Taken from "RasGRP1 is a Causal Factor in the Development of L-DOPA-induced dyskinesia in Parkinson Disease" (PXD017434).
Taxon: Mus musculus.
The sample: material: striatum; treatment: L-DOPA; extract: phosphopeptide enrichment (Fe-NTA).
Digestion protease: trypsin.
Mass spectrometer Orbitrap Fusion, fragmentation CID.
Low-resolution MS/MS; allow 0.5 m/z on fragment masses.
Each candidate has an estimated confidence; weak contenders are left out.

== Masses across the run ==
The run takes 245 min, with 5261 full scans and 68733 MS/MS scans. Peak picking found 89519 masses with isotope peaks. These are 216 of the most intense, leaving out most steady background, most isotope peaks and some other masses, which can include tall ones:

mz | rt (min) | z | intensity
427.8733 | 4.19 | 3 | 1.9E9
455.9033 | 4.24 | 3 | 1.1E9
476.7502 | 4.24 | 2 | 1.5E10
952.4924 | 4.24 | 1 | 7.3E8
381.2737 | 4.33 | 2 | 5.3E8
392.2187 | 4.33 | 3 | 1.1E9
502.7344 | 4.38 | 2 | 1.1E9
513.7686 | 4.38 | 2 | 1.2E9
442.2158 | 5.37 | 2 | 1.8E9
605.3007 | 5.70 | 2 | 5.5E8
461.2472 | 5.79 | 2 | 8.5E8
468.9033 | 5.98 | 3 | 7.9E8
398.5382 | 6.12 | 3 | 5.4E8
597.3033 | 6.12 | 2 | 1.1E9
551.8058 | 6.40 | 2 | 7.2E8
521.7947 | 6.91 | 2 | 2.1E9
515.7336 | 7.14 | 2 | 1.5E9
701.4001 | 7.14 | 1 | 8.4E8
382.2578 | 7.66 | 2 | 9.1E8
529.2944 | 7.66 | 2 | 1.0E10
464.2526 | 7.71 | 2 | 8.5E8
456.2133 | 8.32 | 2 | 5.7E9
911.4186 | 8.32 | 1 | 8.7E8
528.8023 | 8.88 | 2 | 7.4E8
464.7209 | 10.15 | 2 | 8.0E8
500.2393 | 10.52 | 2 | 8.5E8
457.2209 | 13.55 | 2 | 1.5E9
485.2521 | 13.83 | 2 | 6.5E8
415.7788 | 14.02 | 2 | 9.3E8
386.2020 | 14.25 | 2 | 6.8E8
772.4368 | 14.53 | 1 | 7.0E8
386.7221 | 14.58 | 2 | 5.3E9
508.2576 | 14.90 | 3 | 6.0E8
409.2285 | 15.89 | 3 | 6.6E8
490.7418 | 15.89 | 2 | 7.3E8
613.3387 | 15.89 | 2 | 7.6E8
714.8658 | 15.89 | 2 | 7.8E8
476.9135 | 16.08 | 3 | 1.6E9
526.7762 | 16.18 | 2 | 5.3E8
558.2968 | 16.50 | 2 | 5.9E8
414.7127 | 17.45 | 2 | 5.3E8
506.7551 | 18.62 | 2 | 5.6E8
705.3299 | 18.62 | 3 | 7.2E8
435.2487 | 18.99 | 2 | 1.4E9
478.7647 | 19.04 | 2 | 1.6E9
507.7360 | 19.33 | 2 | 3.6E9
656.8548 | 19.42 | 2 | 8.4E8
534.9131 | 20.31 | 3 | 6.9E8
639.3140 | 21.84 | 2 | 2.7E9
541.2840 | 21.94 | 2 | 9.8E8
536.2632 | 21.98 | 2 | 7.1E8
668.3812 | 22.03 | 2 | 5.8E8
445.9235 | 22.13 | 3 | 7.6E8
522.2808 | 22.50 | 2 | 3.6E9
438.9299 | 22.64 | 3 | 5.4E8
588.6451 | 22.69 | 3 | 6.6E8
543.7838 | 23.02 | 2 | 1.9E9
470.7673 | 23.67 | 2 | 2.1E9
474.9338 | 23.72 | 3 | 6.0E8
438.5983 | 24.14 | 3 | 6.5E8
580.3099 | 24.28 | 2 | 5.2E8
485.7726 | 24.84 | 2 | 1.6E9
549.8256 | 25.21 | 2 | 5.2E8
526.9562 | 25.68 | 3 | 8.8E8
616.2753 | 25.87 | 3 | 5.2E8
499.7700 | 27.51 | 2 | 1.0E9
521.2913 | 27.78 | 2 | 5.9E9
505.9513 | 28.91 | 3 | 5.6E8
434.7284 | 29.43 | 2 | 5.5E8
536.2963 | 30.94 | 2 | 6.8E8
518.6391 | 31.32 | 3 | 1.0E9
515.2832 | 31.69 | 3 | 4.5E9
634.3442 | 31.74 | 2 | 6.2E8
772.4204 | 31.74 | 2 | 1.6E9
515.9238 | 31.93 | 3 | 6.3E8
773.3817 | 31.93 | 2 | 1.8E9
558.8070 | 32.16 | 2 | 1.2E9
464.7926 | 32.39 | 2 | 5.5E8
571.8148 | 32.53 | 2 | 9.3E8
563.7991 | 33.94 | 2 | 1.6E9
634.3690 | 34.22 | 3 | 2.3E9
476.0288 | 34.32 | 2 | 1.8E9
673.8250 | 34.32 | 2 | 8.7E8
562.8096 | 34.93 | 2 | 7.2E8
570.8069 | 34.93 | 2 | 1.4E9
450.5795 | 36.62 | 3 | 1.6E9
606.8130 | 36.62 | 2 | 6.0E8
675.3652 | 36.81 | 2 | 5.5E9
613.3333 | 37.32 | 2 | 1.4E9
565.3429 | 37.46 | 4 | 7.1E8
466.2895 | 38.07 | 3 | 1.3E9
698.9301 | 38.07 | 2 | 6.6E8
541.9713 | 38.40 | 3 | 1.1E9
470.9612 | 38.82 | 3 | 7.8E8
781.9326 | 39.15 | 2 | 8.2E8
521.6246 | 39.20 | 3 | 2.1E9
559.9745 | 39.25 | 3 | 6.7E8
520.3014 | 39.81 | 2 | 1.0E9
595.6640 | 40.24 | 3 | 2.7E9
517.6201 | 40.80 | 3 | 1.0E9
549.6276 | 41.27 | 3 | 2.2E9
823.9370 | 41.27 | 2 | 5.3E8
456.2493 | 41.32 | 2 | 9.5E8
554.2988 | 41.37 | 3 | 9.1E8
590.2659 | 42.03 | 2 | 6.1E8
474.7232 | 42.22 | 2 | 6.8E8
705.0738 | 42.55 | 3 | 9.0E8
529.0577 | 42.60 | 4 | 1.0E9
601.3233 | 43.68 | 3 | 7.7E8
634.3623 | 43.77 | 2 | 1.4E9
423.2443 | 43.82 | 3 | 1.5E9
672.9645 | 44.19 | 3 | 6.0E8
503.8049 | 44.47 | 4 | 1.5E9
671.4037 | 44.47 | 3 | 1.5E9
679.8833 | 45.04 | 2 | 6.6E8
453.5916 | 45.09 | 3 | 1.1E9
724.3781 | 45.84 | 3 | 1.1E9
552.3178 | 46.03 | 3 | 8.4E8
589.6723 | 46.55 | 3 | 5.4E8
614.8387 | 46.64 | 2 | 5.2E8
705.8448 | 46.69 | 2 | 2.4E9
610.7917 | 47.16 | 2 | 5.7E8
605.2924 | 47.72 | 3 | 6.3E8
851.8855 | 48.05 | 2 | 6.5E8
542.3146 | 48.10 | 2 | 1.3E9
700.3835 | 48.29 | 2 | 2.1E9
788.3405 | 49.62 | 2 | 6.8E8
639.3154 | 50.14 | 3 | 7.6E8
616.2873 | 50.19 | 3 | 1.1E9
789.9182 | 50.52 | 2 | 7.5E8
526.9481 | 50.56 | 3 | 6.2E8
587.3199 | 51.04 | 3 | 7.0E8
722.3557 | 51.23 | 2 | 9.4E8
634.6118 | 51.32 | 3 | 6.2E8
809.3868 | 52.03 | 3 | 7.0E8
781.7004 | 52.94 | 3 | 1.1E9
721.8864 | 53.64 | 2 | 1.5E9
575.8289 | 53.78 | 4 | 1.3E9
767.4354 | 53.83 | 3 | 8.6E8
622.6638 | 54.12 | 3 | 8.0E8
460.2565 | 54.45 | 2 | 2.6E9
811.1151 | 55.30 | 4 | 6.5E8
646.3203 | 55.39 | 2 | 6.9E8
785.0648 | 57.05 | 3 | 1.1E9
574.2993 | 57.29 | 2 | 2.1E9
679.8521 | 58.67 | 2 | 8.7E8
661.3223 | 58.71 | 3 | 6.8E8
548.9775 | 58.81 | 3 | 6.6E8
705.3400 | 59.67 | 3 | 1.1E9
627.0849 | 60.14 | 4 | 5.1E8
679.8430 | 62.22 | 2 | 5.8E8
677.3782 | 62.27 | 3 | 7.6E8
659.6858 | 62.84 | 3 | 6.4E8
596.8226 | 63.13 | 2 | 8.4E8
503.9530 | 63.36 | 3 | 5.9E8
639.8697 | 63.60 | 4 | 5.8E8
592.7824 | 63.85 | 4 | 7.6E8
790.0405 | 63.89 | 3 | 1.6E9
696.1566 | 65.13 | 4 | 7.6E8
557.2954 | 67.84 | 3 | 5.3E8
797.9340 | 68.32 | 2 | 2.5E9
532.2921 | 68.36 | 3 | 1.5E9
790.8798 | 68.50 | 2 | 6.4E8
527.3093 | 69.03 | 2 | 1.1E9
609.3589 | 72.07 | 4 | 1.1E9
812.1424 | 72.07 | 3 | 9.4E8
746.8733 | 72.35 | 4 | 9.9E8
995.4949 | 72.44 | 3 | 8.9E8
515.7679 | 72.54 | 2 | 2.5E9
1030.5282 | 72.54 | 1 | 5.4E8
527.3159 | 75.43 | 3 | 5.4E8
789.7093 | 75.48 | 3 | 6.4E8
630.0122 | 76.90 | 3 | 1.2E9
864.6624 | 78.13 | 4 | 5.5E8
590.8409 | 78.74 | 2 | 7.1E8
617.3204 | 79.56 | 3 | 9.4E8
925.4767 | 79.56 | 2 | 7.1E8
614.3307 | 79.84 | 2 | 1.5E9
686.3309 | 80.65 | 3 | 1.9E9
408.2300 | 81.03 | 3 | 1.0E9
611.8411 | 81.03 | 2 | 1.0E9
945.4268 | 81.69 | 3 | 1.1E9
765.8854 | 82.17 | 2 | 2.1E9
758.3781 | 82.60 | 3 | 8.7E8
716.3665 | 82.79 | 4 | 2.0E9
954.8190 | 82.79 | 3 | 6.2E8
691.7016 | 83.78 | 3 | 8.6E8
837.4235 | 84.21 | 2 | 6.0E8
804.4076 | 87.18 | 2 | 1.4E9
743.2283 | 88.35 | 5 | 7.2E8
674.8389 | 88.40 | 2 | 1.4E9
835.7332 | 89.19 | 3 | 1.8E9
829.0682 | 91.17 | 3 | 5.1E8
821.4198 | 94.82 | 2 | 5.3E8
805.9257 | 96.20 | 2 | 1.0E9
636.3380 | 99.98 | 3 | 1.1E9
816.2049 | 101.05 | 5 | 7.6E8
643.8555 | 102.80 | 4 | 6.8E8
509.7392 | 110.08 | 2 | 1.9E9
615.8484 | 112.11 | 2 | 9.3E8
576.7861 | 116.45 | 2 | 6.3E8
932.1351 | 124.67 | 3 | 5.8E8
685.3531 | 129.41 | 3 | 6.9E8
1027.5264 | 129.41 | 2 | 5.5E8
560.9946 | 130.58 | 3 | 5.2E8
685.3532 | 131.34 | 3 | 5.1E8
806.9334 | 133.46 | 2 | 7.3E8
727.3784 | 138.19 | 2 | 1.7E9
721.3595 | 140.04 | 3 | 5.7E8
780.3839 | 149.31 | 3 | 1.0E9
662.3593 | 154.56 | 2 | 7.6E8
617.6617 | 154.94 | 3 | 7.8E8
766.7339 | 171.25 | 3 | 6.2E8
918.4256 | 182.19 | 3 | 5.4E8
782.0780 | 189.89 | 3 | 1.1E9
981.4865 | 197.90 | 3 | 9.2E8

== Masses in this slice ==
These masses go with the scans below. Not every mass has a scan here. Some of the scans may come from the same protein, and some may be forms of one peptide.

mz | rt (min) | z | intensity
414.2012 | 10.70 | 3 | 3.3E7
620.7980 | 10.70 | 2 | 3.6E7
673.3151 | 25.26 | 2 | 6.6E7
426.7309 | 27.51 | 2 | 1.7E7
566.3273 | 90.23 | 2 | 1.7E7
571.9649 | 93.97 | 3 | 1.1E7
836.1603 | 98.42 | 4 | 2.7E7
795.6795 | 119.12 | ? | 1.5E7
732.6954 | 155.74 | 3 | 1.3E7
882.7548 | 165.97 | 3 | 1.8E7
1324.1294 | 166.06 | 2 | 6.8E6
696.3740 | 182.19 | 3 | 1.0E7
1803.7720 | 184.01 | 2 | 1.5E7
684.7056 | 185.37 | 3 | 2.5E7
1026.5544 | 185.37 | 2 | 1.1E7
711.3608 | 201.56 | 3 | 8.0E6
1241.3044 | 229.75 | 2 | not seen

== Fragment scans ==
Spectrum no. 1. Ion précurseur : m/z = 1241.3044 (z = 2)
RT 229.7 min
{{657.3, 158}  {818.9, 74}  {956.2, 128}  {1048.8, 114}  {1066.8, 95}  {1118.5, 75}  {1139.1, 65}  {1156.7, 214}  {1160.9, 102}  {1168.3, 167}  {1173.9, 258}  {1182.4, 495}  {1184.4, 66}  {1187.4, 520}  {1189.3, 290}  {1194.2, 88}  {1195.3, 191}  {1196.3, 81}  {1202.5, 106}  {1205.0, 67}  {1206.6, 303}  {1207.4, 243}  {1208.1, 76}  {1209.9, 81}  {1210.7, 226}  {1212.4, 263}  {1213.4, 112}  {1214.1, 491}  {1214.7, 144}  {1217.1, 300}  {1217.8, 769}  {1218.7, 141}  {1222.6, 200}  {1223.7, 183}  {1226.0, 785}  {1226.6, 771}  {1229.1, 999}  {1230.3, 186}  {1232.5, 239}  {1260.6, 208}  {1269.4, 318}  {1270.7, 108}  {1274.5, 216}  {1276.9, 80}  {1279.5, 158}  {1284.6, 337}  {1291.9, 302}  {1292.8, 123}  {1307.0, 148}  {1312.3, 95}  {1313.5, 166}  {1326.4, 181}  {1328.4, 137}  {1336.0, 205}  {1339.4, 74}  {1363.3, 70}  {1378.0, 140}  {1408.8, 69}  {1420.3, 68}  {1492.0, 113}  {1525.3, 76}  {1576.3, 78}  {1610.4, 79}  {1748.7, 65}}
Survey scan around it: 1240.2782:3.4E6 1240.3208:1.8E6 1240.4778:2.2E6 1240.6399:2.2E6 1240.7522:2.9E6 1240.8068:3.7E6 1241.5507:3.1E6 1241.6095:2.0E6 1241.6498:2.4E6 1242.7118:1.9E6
Interpretation: unknown

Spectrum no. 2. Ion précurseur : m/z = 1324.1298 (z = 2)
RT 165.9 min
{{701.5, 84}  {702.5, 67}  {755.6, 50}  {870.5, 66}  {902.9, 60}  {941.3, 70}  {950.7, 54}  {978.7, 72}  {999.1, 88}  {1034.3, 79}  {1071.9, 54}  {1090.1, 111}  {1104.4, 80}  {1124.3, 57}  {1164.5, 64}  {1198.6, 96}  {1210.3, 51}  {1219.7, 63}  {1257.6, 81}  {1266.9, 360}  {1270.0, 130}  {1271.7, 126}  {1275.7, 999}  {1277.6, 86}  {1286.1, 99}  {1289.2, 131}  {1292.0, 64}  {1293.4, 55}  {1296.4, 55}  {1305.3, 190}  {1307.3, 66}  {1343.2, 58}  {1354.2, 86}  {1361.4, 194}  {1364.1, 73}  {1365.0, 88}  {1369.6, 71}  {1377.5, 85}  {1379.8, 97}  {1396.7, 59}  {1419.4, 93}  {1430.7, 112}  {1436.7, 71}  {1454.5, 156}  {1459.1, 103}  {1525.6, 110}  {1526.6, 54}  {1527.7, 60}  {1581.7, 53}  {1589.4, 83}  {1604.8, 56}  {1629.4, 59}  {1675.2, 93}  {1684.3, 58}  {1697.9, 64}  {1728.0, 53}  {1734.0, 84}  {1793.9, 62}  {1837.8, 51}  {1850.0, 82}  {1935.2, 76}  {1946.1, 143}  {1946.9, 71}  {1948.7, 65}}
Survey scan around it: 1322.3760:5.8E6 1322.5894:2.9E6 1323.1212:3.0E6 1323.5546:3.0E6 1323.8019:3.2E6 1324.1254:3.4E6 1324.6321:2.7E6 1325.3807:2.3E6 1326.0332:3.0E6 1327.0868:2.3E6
Interpretation: (tmt)-QNS(ph)ATESAESIEIYIPEAQTR isolated at M+1 25%; (tmt)-QNSATES(ph)AESIEIYIPEAQTR isolated at M+1 15%; (tmt)-QNSAT(ph)ESAESIEIYIPEAQTR isolated at M+1 15%; another sequence or form 45%
From: Disks large-associated protein 1 (Dlgap1, Q9D415), if the peptide is right
Annotated peaks for the leading candidate: 1219.7: y(10), 1419.4: y(12), 1210.3: b(9)-NH3, 1296.4: b(10)-H2O, 701.5: y(6) or y(12)-H2O++

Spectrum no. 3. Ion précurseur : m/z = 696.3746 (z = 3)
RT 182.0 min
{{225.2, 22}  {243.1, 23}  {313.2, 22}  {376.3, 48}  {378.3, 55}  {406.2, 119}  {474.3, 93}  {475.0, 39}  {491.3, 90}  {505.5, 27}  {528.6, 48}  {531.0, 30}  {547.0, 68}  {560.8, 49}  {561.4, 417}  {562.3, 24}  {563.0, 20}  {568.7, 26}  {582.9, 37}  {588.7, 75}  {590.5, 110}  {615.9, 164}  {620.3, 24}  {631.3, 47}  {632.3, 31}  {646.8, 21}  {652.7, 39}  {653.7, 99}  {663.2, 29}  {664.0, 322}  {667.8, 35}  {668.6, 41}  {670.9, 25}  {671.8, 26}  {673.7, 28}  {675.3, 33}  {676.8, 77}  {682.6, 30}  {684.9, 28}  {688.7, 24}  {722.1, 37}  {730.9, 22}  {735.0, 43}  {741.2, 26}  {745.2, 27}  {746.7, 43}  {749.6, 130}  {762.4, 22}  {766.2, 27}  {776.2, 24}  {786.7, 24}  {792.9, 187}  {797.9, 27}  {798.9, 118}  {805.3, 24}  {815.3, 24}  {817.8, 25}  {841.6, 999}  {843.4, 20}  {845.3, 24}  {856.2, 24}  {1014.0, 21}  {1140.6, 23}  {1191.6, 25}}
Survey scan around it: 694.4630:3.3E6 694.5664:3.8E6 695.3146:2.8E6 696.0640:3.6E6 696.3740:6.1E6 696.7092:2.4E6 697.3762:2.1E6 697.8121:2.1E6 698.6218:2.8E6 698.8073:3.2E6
Interpretation: (ac)-SLYPS(ph)LEDLK(tmt)VDK(tmt) 99%
From: Syntenin-1 (Sdcbp, O08992)
Annotated peaks: 376.3: y(1), 491.3: y(2), 590.5: y(3), 841.6: y(10)++, 561.4: y(10)+++, 615.9: y(11)+++, 243.1: b(2), 406.2: b(3), 1140.6: b(9), 749.6: b(10)++, 798.9: b(11)++, 225.2: b(2)-H2O, 378.3: a(3), 474.3: y(2)-NH3 or y(4)++, 792.9: y(9)++ or y(10)-H3PO4++, 664.0: precursor-H3PO4+++

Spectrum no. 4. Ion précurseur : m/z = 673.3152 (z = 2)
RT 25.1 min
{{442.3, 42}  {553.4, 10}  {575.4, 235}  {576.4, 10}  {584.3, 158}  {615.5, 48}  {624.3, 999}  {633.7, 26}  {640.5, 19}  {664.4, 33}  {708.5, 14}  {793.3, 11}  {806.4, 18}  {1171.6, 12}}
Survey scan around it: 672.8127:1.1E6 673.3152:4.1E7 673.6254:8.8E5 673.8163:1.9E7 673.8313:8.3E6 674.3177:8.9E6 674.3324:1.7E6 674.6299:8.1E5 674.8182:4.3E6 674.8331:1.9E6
Interpretation: (tmt)-S(ph)RPSS(ph)PAVR 75%; (tmt)-S(ph)RPS(ph)SPAVR 10%; another sequence or form 15%
From: Zinc finger Ran-binding domain-containing protein 2 (Zranb2, Q9R020)
Annotated peaks for the leading candidate: 442.3: y(4), 553.4: b(2), 1171.6: b(8), 806.4: b(5)-H3PO4, 624.3: precursor-H3PO4++, 664.4: precursor-H2O++

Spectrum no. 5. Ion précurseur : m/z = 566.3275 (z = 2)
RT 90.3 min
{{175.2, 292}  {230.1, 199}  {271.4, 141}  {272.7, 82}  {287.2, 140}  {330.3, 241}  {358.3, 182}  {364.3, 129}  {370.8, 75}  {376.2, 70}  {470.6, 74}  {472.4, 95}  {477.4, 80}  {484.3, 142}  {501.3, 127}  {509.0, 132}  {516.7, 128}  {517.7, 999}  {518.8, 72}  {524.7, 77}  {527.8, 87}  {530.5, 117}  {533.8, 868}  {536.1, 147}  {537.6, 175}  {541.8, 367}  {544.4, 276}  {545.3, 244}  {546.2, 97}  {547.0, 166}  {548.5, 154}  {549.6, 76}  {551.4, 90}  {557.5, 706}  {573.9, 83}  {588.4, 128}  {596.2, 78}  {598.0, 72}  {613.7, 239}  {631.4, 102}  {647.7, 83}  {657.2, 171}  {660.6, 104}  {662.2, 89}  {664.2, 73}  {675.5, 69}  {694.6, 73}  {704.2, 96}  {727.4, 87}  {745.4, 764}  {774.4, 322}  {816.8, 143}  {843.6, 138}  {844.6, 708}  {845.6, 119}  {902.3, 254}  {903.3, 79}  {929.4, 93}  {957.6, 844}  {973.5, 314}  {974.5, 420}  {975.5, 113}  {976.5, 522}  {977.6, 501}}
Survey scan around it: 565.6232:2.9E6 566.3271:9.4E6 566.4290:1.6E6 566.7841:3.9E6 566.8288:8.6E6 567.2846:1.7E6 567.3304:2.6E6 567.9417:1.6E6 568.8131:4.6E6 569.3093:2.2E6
Interpretation: (tmt)-GAWSNVLR 98%
From: ADP/ATP translocase 1 (Slc25a4, P48962) (or a close relative)
Annotated peaks: 175.2: y(1), 501.3: y(4), 588.4: y(5), 774.4: y(6), 845.6: y(7), 287.2: b(1), 358.3: b(2), 544.4: b(3), 631.4: b(4), 745.4: b(5), 844.6: b(6), 957.6: b(7), 727.4: b(5)-H2O, 330.3: a(2), 557.5: precursor-H2O++

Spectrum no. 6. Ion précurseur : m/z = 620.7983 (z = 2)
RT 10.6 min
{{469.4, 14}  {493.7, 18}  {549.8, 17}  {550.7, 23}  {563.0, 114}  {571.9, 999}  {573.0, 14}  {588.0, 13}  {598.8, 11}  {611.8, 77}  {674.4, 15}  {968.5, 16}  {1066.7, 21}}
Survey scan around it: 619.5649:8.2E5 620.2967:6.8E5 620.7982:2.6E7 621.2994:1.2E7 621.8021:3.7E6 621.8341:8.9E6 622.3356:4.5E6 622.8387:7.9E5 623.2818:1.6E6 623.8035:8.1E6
Interpretation: (tmt)-RT(ph)PSEADR 85%; another sequence or form 15%
From: Protein numb homolog (Numb, Q9QZS3)
Annotated peaks: 1066.7: b(7), 469.4: b(2)-H3PO4, 968.5: b(7)-H3PO4, 571.9: precursor-H3PO4++, 611.8: precursor-H2O++

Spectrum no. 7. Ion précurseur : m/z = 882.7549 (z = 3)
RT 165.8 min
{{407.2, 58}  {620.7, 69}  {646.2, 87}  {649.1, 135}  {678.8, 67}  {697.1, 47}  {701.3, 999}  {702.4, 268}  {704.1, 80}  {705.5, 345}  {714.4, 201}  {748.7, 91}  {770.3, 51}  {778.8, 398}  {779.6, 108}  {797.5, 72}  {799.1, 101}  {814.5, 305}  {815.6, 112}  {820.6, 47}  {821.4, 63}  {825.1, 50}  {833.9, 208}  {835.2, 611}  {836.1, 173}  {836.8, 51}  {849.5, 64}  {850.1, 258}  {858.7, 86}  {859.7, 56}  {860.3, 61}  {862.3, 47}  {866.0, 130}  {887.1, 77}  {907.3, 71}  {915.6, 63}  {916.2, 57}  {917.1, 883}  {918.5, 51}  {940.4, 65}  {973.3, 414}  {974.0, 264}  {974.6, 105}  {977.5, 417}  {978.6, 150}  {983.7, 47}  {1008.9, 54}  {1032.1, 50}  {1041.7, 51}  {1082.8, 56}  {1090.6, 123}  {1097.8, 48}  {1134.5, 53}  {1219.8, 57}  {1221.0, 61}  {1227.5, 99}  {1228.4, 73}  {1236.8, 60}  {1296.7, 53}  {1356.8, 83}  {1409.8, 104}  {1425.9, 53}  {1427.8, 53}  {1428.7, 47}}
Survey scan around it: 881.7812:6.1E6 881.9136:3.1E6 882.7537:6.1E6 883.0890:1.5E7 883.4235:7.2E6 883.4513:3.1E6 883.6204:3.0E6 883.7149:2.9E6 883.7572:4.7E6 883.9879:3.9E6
Interpretation: (tmt)-QNS(ph)ATESAESIEIYIPEAQTR 35%; (tmt)-QNSATES(ph)AESIEIYIPEAQTR 30%; (tmt)-QNSAT(ph)ESAESIEIYIPEAQTR 20%; another sequence or form 15%
From: Disks large-associated protein 1 (Dlgap1, Q9D415)
Annotated peaks for the leading candidate: 701.3: y(6), 814.5: y(7), 977.5: y(8), 1090.6: y(9), 918.5: y(16)++, 940.4: b(6), 1227.5: b(9), 714.4: b(11)++, 778.8: b(12)++, 835.2: b(13)++, 917.1: b(14)++, 974.0: b(15)++, 1236.8: b(20)++, 705.5: b(11)-H2O++, 850.1: precursor-H3PO4+++, 702.4: y(6) 13C, 815.6: y(7) 13C, 978.6: y(8) 13C, 1228.4: b(9) 13C

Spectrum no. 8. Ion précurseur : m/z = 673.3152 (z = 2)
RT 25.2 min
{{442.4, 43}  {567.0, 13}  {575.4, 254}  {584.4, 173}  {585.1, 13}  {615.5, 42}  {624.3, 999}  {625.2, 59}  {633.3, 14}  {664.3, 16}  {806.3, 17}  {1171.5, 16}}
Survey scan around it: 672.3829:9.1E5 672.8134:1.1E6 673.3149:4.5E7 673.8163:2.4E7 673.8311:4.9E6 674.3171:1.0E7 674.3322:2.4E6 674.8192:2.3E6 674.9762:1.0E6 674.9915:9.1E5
Interpretation: (tmt)-S(ph)RPSS(ph)PAVR 50%; (tmt)-SRPS(ph)S(ph)PAVR 30%; (tmt)-S(ph)RPS(ph)SPAVR 5%
From: Zinc finger Ran-binding domain-containing protein 2 (Zranb2, Q9R020)
Annotated peaks for the leading candidate: 442.4: y(4), 1171.5: b(8), 633.3: b(3)-NH3, 806.3: b(5)-H3PO4, 624.3: precursor-H3PO4++

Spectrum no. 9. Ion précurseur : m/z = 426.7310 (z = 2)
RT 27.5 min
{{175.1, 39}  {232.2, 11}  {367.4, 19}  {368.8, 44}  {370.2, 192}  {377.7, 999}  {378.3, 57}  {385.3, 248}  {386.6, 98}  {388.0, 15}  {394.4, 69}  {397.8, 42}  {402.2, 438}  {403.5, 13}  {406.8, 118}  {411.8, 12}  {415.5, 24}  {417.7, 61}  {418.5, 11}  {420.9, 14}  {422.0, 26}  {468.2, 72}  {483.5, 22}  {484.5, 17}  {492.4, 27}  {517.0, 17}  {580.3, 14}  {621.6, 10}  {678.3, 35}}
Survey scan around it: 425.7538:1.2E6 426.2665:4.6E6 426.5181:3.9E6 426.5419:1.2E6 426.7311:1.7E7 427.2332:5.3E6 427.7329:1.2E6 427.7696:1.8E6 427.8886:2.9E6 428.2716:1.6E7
Interpretation: no reliable match

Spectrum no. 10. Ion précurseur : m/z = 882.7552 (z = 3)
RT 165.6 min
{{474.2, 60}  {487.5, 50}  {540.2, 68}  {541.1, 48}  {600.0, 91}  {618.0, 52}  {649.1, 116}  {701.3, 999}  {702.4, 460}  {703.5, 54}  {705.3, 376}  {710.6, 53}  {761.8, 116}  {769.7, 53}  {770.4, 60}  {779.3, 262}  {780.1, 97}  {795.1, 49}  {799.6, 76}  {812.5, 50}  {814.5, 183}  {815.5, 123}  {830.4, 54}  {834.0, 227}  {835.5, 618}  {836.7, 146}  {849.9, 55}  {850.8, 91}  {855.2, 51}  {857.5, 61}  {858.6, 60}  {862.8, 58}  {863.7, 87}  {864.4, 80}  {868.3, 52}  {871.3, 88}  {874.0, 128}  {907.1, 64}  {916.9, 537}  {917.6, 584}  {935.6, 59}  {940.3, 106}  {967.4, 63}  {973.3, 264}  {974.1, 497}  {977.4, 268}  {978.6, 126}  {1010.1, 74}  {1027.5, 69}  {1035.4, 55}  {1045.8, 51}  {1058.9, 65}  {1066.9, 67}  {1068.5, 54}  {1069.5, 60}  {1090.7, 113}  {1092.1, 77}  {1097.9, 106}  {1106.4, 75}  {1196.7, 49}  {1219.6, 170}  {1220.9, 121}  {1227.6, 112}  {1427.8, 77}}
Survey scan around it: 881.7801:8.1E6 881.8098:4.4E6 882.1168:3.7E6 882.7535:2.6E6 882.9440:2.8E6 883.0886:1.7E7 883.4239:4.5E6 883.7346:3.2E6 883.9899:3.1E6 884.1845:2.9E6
Interpretation: (tmt)-QNS(ph)ATESAESIEIYIPEAQTR 65%; (tmt)-QNSAT(ph)ESAESIEIYIPEAQTR 25%; (tmt)-QNSATES(ph)AESIEIYIPEAQTR 5%
From: Disks large-associated protein 1 (Dlgap1, Q9D415)
Annotated peaks for the leading candidate: 701.3: y(6), 814.5: y(7), 977.4: y(8), 1090.7: y(9), 1219.6: y(10), 710.6: y(12)++, 940.3: b(6), 1027.5: b(7), 1227.6: b(9), 779.3: b(12)++, 835.5: b(13)++, 916.9: b(14)++, 705.3: b(11)-H2O++, 973.3: b(16)-H3PO4++ or b(15)++, 702.4: y(6) 13C, 815.5: y(7) 13C, 978.6: y(8) 13C

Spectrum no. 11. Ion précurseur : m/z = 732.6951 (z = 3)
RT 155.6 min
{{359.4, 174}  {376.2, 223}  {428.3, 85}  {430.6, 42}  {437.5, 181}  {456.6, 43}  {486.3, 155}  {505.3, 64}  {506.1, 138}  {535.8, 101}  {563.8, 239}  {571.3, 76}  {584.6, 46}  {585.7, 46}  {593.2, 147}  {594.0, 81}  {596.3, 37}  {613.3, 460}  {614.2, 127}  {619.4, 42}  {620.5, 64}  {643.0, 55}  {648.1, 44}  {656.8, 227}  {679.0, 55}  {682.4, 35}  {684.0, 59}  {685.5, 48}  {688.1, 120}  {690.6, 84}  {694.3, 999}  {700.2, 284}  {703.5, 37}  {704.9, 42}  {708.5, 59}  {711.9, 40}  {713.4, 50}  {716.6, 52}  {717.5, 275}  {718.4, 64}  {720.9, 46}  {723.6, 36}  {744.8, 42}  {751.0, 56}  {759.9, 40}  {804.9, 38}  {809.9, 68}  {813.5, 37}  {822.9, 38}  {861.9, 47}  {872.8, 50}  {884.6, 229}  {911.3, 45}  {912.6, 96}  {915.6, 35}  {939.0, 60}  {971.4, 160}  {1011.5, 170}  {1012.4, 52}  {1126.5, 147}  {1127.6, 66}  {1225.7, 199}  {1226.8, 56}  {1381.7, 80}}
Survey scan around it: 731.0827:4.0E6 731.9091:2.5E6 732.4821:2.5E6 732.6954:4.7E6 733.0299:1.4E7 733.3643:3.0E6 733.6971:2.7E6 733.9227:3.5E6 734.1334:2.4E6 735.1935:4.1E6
Interpretation: (tmt)-LLDPEDVDVSS(ph)PDEK(tmt) 98%
From: Dystonin (Dst, Q91ZU6)
Annotated peaks: 376.2: y(1), 505.3: y(2), 620.5: y(3), 717.5: y(4), 884.6: y(5), 971.4: y(6), 486.3: y(6)++, 535.8: y(7)++, 593.2: y(8)++, 643.0: y(9)++, 813.5: y(12)++, 571.3: b(3), 912.6: b(6), 1011.5: b(7), 506.1: b(7)++, 1126.5: b(8), 563.8: b(8)++, 1225.7: b(9), 613.3: b(9)++, 656.8: b(10)++, 437.5: y(6)-H3PO4++, 1381.7: b(11)-H3PO4, 428.3: a(2), 718.4: y(4) 13C, 1012.4: b(7) 13C, 1127.6: b(8) 13C, 1226.8: b(9) 13C

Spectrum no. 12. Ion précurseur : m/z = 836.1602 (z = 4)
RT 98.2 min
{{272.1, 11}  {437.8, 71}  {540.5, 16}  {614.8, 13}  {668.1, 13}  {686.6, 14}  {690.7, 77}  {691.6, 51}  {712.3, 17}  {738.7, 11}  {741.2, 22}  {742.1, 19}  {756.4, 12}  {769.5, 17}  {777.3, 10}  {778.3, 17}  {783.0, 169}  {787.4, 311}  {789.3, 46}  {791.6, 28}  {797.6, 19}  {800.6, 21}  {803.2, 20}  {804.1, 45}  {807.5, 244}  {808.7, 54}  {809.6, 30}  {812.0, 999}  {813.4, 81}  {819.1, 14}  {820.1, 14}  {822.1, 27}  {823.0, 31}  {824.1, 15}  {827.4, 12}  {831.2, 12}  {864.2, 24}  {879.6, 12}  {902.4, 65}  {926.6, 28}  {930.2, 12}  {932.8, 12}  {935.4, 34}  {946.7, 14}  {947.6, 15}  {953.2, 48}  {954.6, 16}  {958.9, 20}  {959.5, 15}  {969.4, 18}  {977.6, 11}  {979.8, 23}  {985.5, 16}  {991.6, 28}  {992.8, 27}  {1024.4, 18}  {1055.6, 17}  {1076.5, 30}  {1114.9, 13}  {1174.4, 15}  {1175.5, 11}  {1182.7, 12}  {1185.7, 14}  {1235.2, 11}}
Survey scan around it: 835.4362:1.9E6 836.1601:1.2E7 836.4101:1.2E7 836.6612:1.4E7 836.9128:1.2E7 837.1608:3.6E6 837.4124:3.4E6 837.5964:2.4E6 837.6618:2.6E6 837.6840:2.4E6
Interpretation: no reliable match

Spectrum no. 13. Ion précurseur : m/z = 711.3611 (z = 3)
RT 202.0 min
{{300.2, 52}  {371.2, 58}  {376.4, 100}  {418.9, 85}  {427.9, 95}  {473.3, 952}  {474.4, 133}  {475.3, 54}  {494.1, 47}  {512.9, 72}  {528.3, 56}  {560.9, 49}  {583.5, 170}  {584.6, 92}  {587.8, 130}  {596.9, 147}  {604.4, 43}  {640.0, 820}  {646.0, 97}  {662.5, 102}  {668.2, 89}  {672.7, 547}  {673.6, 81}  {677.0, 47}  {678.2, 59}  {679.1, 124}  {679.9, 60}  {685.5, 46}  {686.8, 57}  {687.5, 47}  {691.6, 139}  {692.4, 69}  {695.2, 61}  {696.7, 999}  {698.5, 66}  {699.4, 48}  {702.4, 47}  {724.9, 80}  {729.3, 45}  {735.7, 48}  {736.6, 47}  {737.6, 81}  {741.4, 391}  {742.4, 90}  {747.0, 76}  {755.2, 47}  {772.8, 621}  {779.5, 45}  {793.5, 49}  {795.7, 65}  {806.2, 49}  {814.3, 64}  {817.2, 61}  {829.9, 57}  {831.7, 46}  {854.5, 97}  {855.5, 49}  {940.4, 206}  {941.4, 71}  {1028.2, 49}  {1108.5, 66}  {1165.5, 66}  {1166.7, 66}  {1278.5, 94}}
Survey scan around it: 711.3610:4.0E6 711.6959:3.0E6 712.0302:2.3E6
Interpretation: (tmt)-SLDS(ph)LDPAGLLTS(ph)PK(tmt) 80%; (tmt)-SLDS(ph)LDPAGLLT(ph)SPK(tmt) 10%; (tmt)-S(ph)LDSLDPAGLLTS(ph)PK(tmt) 10%
From: Disks large-associated protein 1 (Dlgap1, Q9D415)
Annotated peaks for the leading candidate: 376.4: y(1), 473.3: y(2), 741.4: y(4), 371.2: y(4)++, 854.5: y(5), 427.9: y(5)++, 512.9: y(7)++, 596.9: y(9)++, 940.4: b(6), 1108.5: b(8), 1165.5: b(9), 583.5: b(9)++, 1278.5: b(10), 640.0: b(10)++, 696.7: b(11)++, 747.0: b(12)++, 587.8: y(9)-H2O++, 829.9: b(14)-H3PO4++, 679.1: precursor-H3PO4+++, 474.4: y(2) 13C, 742.4: y(4) 13C, 855.5: y(5) 13C, 941.4: b(6) 13C

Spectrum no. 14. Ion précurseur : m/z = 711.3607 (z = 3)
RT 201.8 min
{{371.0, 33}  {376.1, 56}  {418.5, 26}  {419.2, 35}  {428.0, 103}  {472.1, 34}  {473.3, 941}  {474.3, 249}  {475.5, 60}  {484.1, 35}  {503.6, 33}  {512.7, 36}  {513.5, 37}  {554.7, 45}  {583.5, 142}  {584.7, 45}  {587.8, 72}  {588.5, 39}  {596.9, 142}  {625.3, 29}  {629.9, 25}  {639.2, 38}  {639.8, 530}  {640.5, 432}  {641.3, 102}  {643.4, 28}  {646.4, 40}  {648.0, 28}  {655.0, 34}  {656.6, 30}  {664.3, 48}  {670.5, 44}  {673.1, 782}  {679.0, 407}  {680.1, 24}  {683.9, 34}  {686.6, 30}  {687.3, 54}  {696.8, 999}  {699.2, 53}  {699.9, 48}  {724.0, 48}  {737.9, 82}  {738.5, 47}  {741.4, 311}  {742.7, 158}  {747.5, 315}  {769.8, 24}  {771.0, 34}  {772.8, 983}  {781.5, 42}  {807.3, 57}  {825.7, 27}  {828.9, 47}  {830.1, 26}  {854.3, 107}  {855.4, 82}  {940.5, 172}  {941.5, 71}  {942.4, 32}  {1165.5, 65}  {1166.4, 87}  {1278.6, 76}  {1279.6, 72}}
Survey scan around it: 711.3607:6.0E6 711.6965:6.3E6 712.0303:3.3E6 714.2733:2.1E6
Interpretation: (tmt)-S(ph)LDSLDPAGLLTS(ph)PK(tmt) 60%; (tmt)-SLDS(ph)LDPAGLLTS(ph)PK(tmt) 25%; (tmt)-S(ph)LDSLDPAGLLT(ph)SPK(tmt) 10%; (tmt)-SLDS(ph)LDPAGLLT(ph)SPK(tmt) 5%
From: Disks large-associated protein 1 (Dlgap1, Q9D415)
Annotated peaks for the leading candidate: 376.1: y(1), 473.3: y(2), 640.5: y(3), 741.4: y(4), 854.3: y(5), 428.0: y(5)++, 596.9: y(9)++, 625.3: b(3), 940.5: b(6), 1165.5: b(9), 583.5: b(9)++, 1278.6: b(10), 639.8: b(10)++, 696.8: b(11)++, 643.4: y(4)-H3PO4, 737.9: b(12)-H2O++, 781.5: b(13)-H3PO4++, 679.0: precursor-H3PO4+++, 474.3: y(2) 13C, 641.3: y(3) 13C, 941.5: b(6) 13C, 1279.6: b(10) 13C

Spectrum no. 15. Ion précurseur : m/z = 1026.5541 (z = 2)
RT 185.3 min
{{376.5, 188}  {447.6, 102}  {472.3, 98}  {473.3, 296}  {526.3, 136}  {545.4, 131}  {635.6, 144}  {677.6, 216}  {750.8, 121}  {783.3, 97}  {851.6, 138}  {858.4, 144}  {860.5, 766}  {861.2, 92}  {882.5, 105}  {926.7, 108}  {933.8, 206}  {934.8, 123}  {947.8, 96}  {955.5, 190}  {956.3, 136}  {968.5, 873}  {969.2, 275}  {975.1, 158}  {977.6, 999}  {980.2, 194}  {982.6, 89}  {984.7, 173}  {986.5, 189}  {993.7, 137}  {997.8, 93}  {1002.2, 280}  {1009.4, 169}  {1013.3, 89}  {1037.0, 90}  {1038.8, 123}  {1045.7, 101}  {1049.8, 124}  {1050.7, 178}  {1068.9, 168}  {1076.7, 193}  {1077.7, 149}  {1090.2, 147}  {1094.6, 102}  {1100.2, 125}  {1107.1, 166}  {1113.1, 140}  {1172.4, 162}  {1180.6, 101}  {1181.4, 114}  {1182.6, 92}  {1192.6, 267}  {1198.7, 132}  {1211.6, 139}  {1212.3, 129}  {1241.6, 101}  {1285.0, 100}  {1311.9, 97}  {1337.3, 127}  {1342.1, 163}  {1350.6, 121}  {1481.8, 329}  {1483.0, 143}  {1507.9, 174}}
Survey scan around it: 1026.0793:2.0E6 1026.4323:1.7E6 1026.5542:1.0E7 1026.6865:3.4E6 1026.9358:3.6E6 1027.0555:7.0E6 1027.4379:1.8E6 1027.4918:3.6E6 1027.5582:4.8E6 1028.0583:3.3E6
Interpretation: (tmt)-SLDSLDPAGLLTS(ph)PK(tmt) 75%; (tmt)-SLDSLDPAGLLT(ph)SPK(tmt) 25%
From: Disks large-associated protein 1 (Dlgap1, Q9D415)
Annotated peaks for the leading candidate: 376.5: y(1), 473.3: y(2), 1192.6: y(9), 1507.9: y(12), 545.4: b(3), 860.5: b(6), 1198.7: b(10), 1311.9: b(11), 926.7: y(7)-H3PO4, 1094.6: y(9)-H3PO4, 1180.6: b(10)-H2O, 1481.8: b(13)-H3PO4, 977.6: precursor-H3PO4++

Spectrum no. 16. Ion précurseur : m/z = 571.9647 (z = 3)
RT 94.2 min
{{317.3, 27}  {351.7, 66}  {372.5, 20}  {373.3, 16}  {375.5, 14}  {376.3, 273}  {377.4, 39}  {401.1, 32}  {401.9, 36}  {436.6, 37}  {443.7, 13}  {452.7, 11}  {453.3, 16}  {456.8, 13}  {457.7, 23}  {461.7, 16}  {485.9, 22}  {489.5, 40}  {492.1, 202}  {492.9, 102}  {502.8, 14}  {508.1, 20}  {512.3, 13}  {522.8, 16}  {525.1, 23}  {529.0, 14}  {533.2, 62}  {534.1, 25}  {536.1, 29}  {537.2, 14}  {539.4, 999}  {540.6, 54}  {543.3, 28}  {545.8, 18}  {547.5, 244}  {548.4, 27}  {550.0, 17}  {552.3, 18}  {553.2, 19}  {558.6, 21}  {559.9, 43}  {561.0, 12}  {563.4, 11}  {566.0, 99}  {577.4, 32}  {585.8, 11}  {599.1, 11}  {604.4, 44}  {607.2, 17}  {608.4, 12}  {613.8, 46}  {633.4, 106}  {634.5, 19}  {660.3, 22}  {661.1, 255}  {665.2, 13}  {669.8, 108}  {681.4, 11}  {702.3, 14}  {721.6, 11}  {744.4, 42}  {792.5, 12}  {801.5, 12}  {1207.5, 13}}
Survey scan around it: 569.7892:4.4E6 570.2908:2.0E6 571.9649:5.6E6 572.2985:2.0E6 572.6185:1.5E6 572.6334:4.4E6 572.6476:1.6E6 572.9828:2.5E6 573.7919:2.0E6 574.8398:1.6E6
Interpretation: (tmt)-LTYHGLS(ph)PC(cam)K(tmt) 99%
From: E3 ubiquitin-protein ligase RNF14 (Rnf14, Q9JI90)
Annotated peaks: 376.3: y(1), 633.4: y(3), 317.3: y(3)++, 485.9: y(6)++, 744.4: b(4), 669.8: b(9)++, 351.7: y(4)-H3PO4++, 436.6: y(6)-H3PO4++, 492.1: b(7)-H3PO4++, 661.1: b(9)-H2O++, 539.4: precursor-H3PO4+++, 566.0: precursor-H2O+++, 377.4: y(1) 13C, 634.5: y(3) 13C

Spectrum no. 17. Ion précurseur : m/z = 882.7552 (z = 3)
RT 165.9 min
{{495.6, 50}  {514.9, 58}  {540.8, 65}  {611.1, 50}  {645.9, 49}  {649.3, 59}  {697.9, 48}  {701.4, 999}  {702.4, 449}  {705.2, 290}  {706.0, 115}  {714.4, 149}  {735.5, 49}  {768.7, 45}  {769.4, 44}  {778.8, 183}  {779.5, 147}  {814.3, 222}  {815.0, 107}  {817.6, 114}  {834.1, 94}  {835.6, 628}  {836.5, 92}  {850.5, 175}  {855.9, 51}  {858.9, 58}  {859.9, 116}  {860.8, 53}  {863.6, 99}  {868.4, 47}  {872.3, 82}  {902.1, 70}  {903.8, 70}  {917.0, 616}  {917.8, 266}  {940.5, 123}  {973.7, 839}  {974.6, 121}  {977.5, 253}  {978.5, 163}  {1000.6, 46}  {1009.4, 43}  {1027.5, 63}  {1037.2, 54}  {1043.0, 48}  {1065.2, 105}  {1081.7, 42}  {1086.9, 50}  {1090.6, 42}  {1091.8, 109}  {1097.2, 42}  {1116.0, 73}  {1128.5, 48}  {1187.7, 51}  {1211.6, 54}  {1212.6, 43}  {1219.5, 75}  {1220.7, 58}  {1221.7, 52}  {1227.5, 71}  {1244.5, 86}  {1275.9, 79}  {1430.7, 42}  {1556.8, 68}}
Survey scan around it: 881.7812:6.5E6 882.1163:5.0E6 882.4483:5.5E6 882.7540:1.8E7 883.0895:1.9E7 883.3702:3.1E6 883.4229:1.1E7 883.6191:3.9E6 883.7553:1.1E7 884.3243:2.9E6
Interpretation: (tmt)-QNS(ph)ATESAESIEIYIPEAQTR 80%; (tmt)-QNSAT(ph)ESAESIEIYIPEAQTR 10%
From: Disks large-associated protein 1 (Dlgap1, Q9D415)
Annotated peaks for the leading candidate: 701.4: y(6), 814.3: y(7), 977.5: y(8), 1090.6: y(9), 1219.5: y(10), 940.5: b(6), 1027.5: b(7), 1227.5: b(9), 714.4: b(11)++, 1556.8: b(12), 778.8: b(12)++, 835.6: b(13)++, 917.0: b(14)++, 973.7: b(15)++, 1009.4: b(7)-H2O, 1000.6: b(8)-H3PO4, 705.2: b(11)-H2O++, 1187.7: b(20)-H3PO4++, 850.5: precursor-H3PO4+++, 702.4: y(6) 13C, 978.5: y(8) 13C, 1220.7: y(10) 13C

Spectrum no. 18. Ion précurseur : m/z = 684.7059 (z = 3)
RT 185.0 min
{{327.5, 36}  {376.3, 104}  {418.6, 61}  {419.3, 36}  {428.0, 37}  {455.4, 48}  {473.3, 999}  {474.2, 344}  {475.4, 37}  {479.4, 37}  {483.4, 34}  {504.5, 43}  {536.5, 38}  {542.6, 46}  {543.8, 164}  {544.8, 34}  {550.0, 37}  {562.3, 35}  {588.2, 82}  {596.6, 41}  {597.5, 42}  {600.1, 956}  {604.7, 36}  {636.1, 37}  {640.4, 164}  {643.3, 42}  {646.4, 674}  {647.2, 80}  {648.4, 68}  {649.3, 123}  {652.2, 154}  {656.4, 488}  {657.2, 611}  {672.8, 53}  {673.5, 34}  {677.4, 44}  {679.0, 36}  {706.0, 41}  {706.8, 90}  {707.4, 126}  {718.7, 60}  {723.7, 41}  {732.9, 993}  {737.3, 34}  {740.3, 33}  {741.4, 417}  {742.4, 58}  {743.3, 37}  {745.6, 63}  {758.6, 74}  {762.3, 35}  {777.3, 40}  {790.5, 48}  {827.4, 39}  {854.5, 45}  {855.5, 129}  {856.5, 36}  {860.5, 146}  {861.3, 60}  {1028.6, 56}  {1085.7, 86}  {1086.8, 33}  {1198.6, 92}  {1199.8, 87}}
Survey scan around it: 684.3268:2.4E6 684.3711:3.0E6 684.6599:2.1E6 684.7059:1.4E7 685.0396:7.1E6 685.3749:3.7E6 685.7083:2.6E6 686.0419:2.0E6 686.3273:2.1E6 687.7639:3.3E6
Interpretation: (tmt)-SLDSLDPAGLLTS(ph)PK(tmt) 99%
From: Disks large-associated protein 1 (Dlgap1, Q9D415)
Annotated peaks: 376.3: y(1), 473.3: y(2), 640.4: y(3), 741.4: y(4), 854.5: y(5), 860.5: b(6), 479.4: b(7)++, 1028.6: b(8), 1085.7: b(9), 543.8: b(9)++, 1198.6: b(10), 600.1: b(10)++, 656.4: b(11)++, 706.8: b(12)++, 455.4: y(2)-H2O, 588.2: y(9)-H2O++, 652.2: precursor-H3PO4+++, 474.2: y(2) 13C, 742.4: y(4) 13C, 861.3: b(6) 13C, 1086.8: b(9) 13C, 1199.8: b(10) 13C

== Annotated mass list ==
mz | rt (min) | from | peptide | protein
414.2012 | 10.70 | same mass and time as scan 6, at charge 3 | (tmt)-RT(ph)PSEADR | Numb
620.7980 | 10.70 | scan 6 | (tmt)-RT(ph)PSEADR | Numb
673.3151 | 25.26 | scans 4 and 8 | (tmt)-S(ph)RPSS(ph)PAVR (site uncertain) | Zranb2
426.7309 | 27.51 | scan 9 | unknown | -
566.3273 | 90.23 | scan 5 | (tmt)-GAWSNVLR | Slc25a4 (or a close relative)
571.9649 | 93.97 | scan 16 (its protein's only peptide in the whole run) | (tmt)-LTYHGLS(ph)PC(cam)K(tmt) | Rnf14 (rests on one peptide)
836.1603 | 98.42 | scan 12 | unknown | -
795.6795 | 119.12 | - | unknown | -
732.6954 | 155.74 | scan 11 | (tmt)-LLDPEDVDVSS(ph)PDEK(tmt) | Dst
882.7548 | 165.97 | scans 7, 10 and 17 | (tmt)-QNS(ph)ATESAESIEIYIPEAQTR (site uncertain) | Dlgap1
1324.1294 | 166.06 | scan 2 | (tmt)-QNS(ph)ATESAESIEIYIPEAQTR isolated at M+1 (only a guess) | Dlgap1, if the peptide is right
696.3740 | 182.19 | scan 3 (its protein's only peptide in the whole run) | (ac)-SLYPS(ph)LEDLK(tmt)VDK(tmt) | Sdcbp (rests on one peptide)
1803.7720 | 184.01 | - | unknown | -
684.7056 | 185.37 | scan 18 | (tmt)-SLDSLDPAGLLTS(ph)PK(tmt) | Dlgap1
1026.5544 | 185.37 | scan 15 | (tmt)-SLDSLDPAGLLTS(ph)PK(tmt) (site uncertain) | Dlgap1
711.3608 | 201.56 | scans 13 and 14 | (tmt)-SLDS(ph)LDPAGLLTS(ph)PK(tmt) (site uncertain) | Dlgap1
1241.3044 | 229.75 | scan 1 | unknown | -

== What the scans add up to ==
- Scans 7, 10, 13, 14, 15, 17 and 18: 2 peptides of Disks large-associated protein 1 (Dlgap1, Q9D415). These scans cover residues 425-439 and 971-991 of its 992 residues. Scan 2 may belong here too.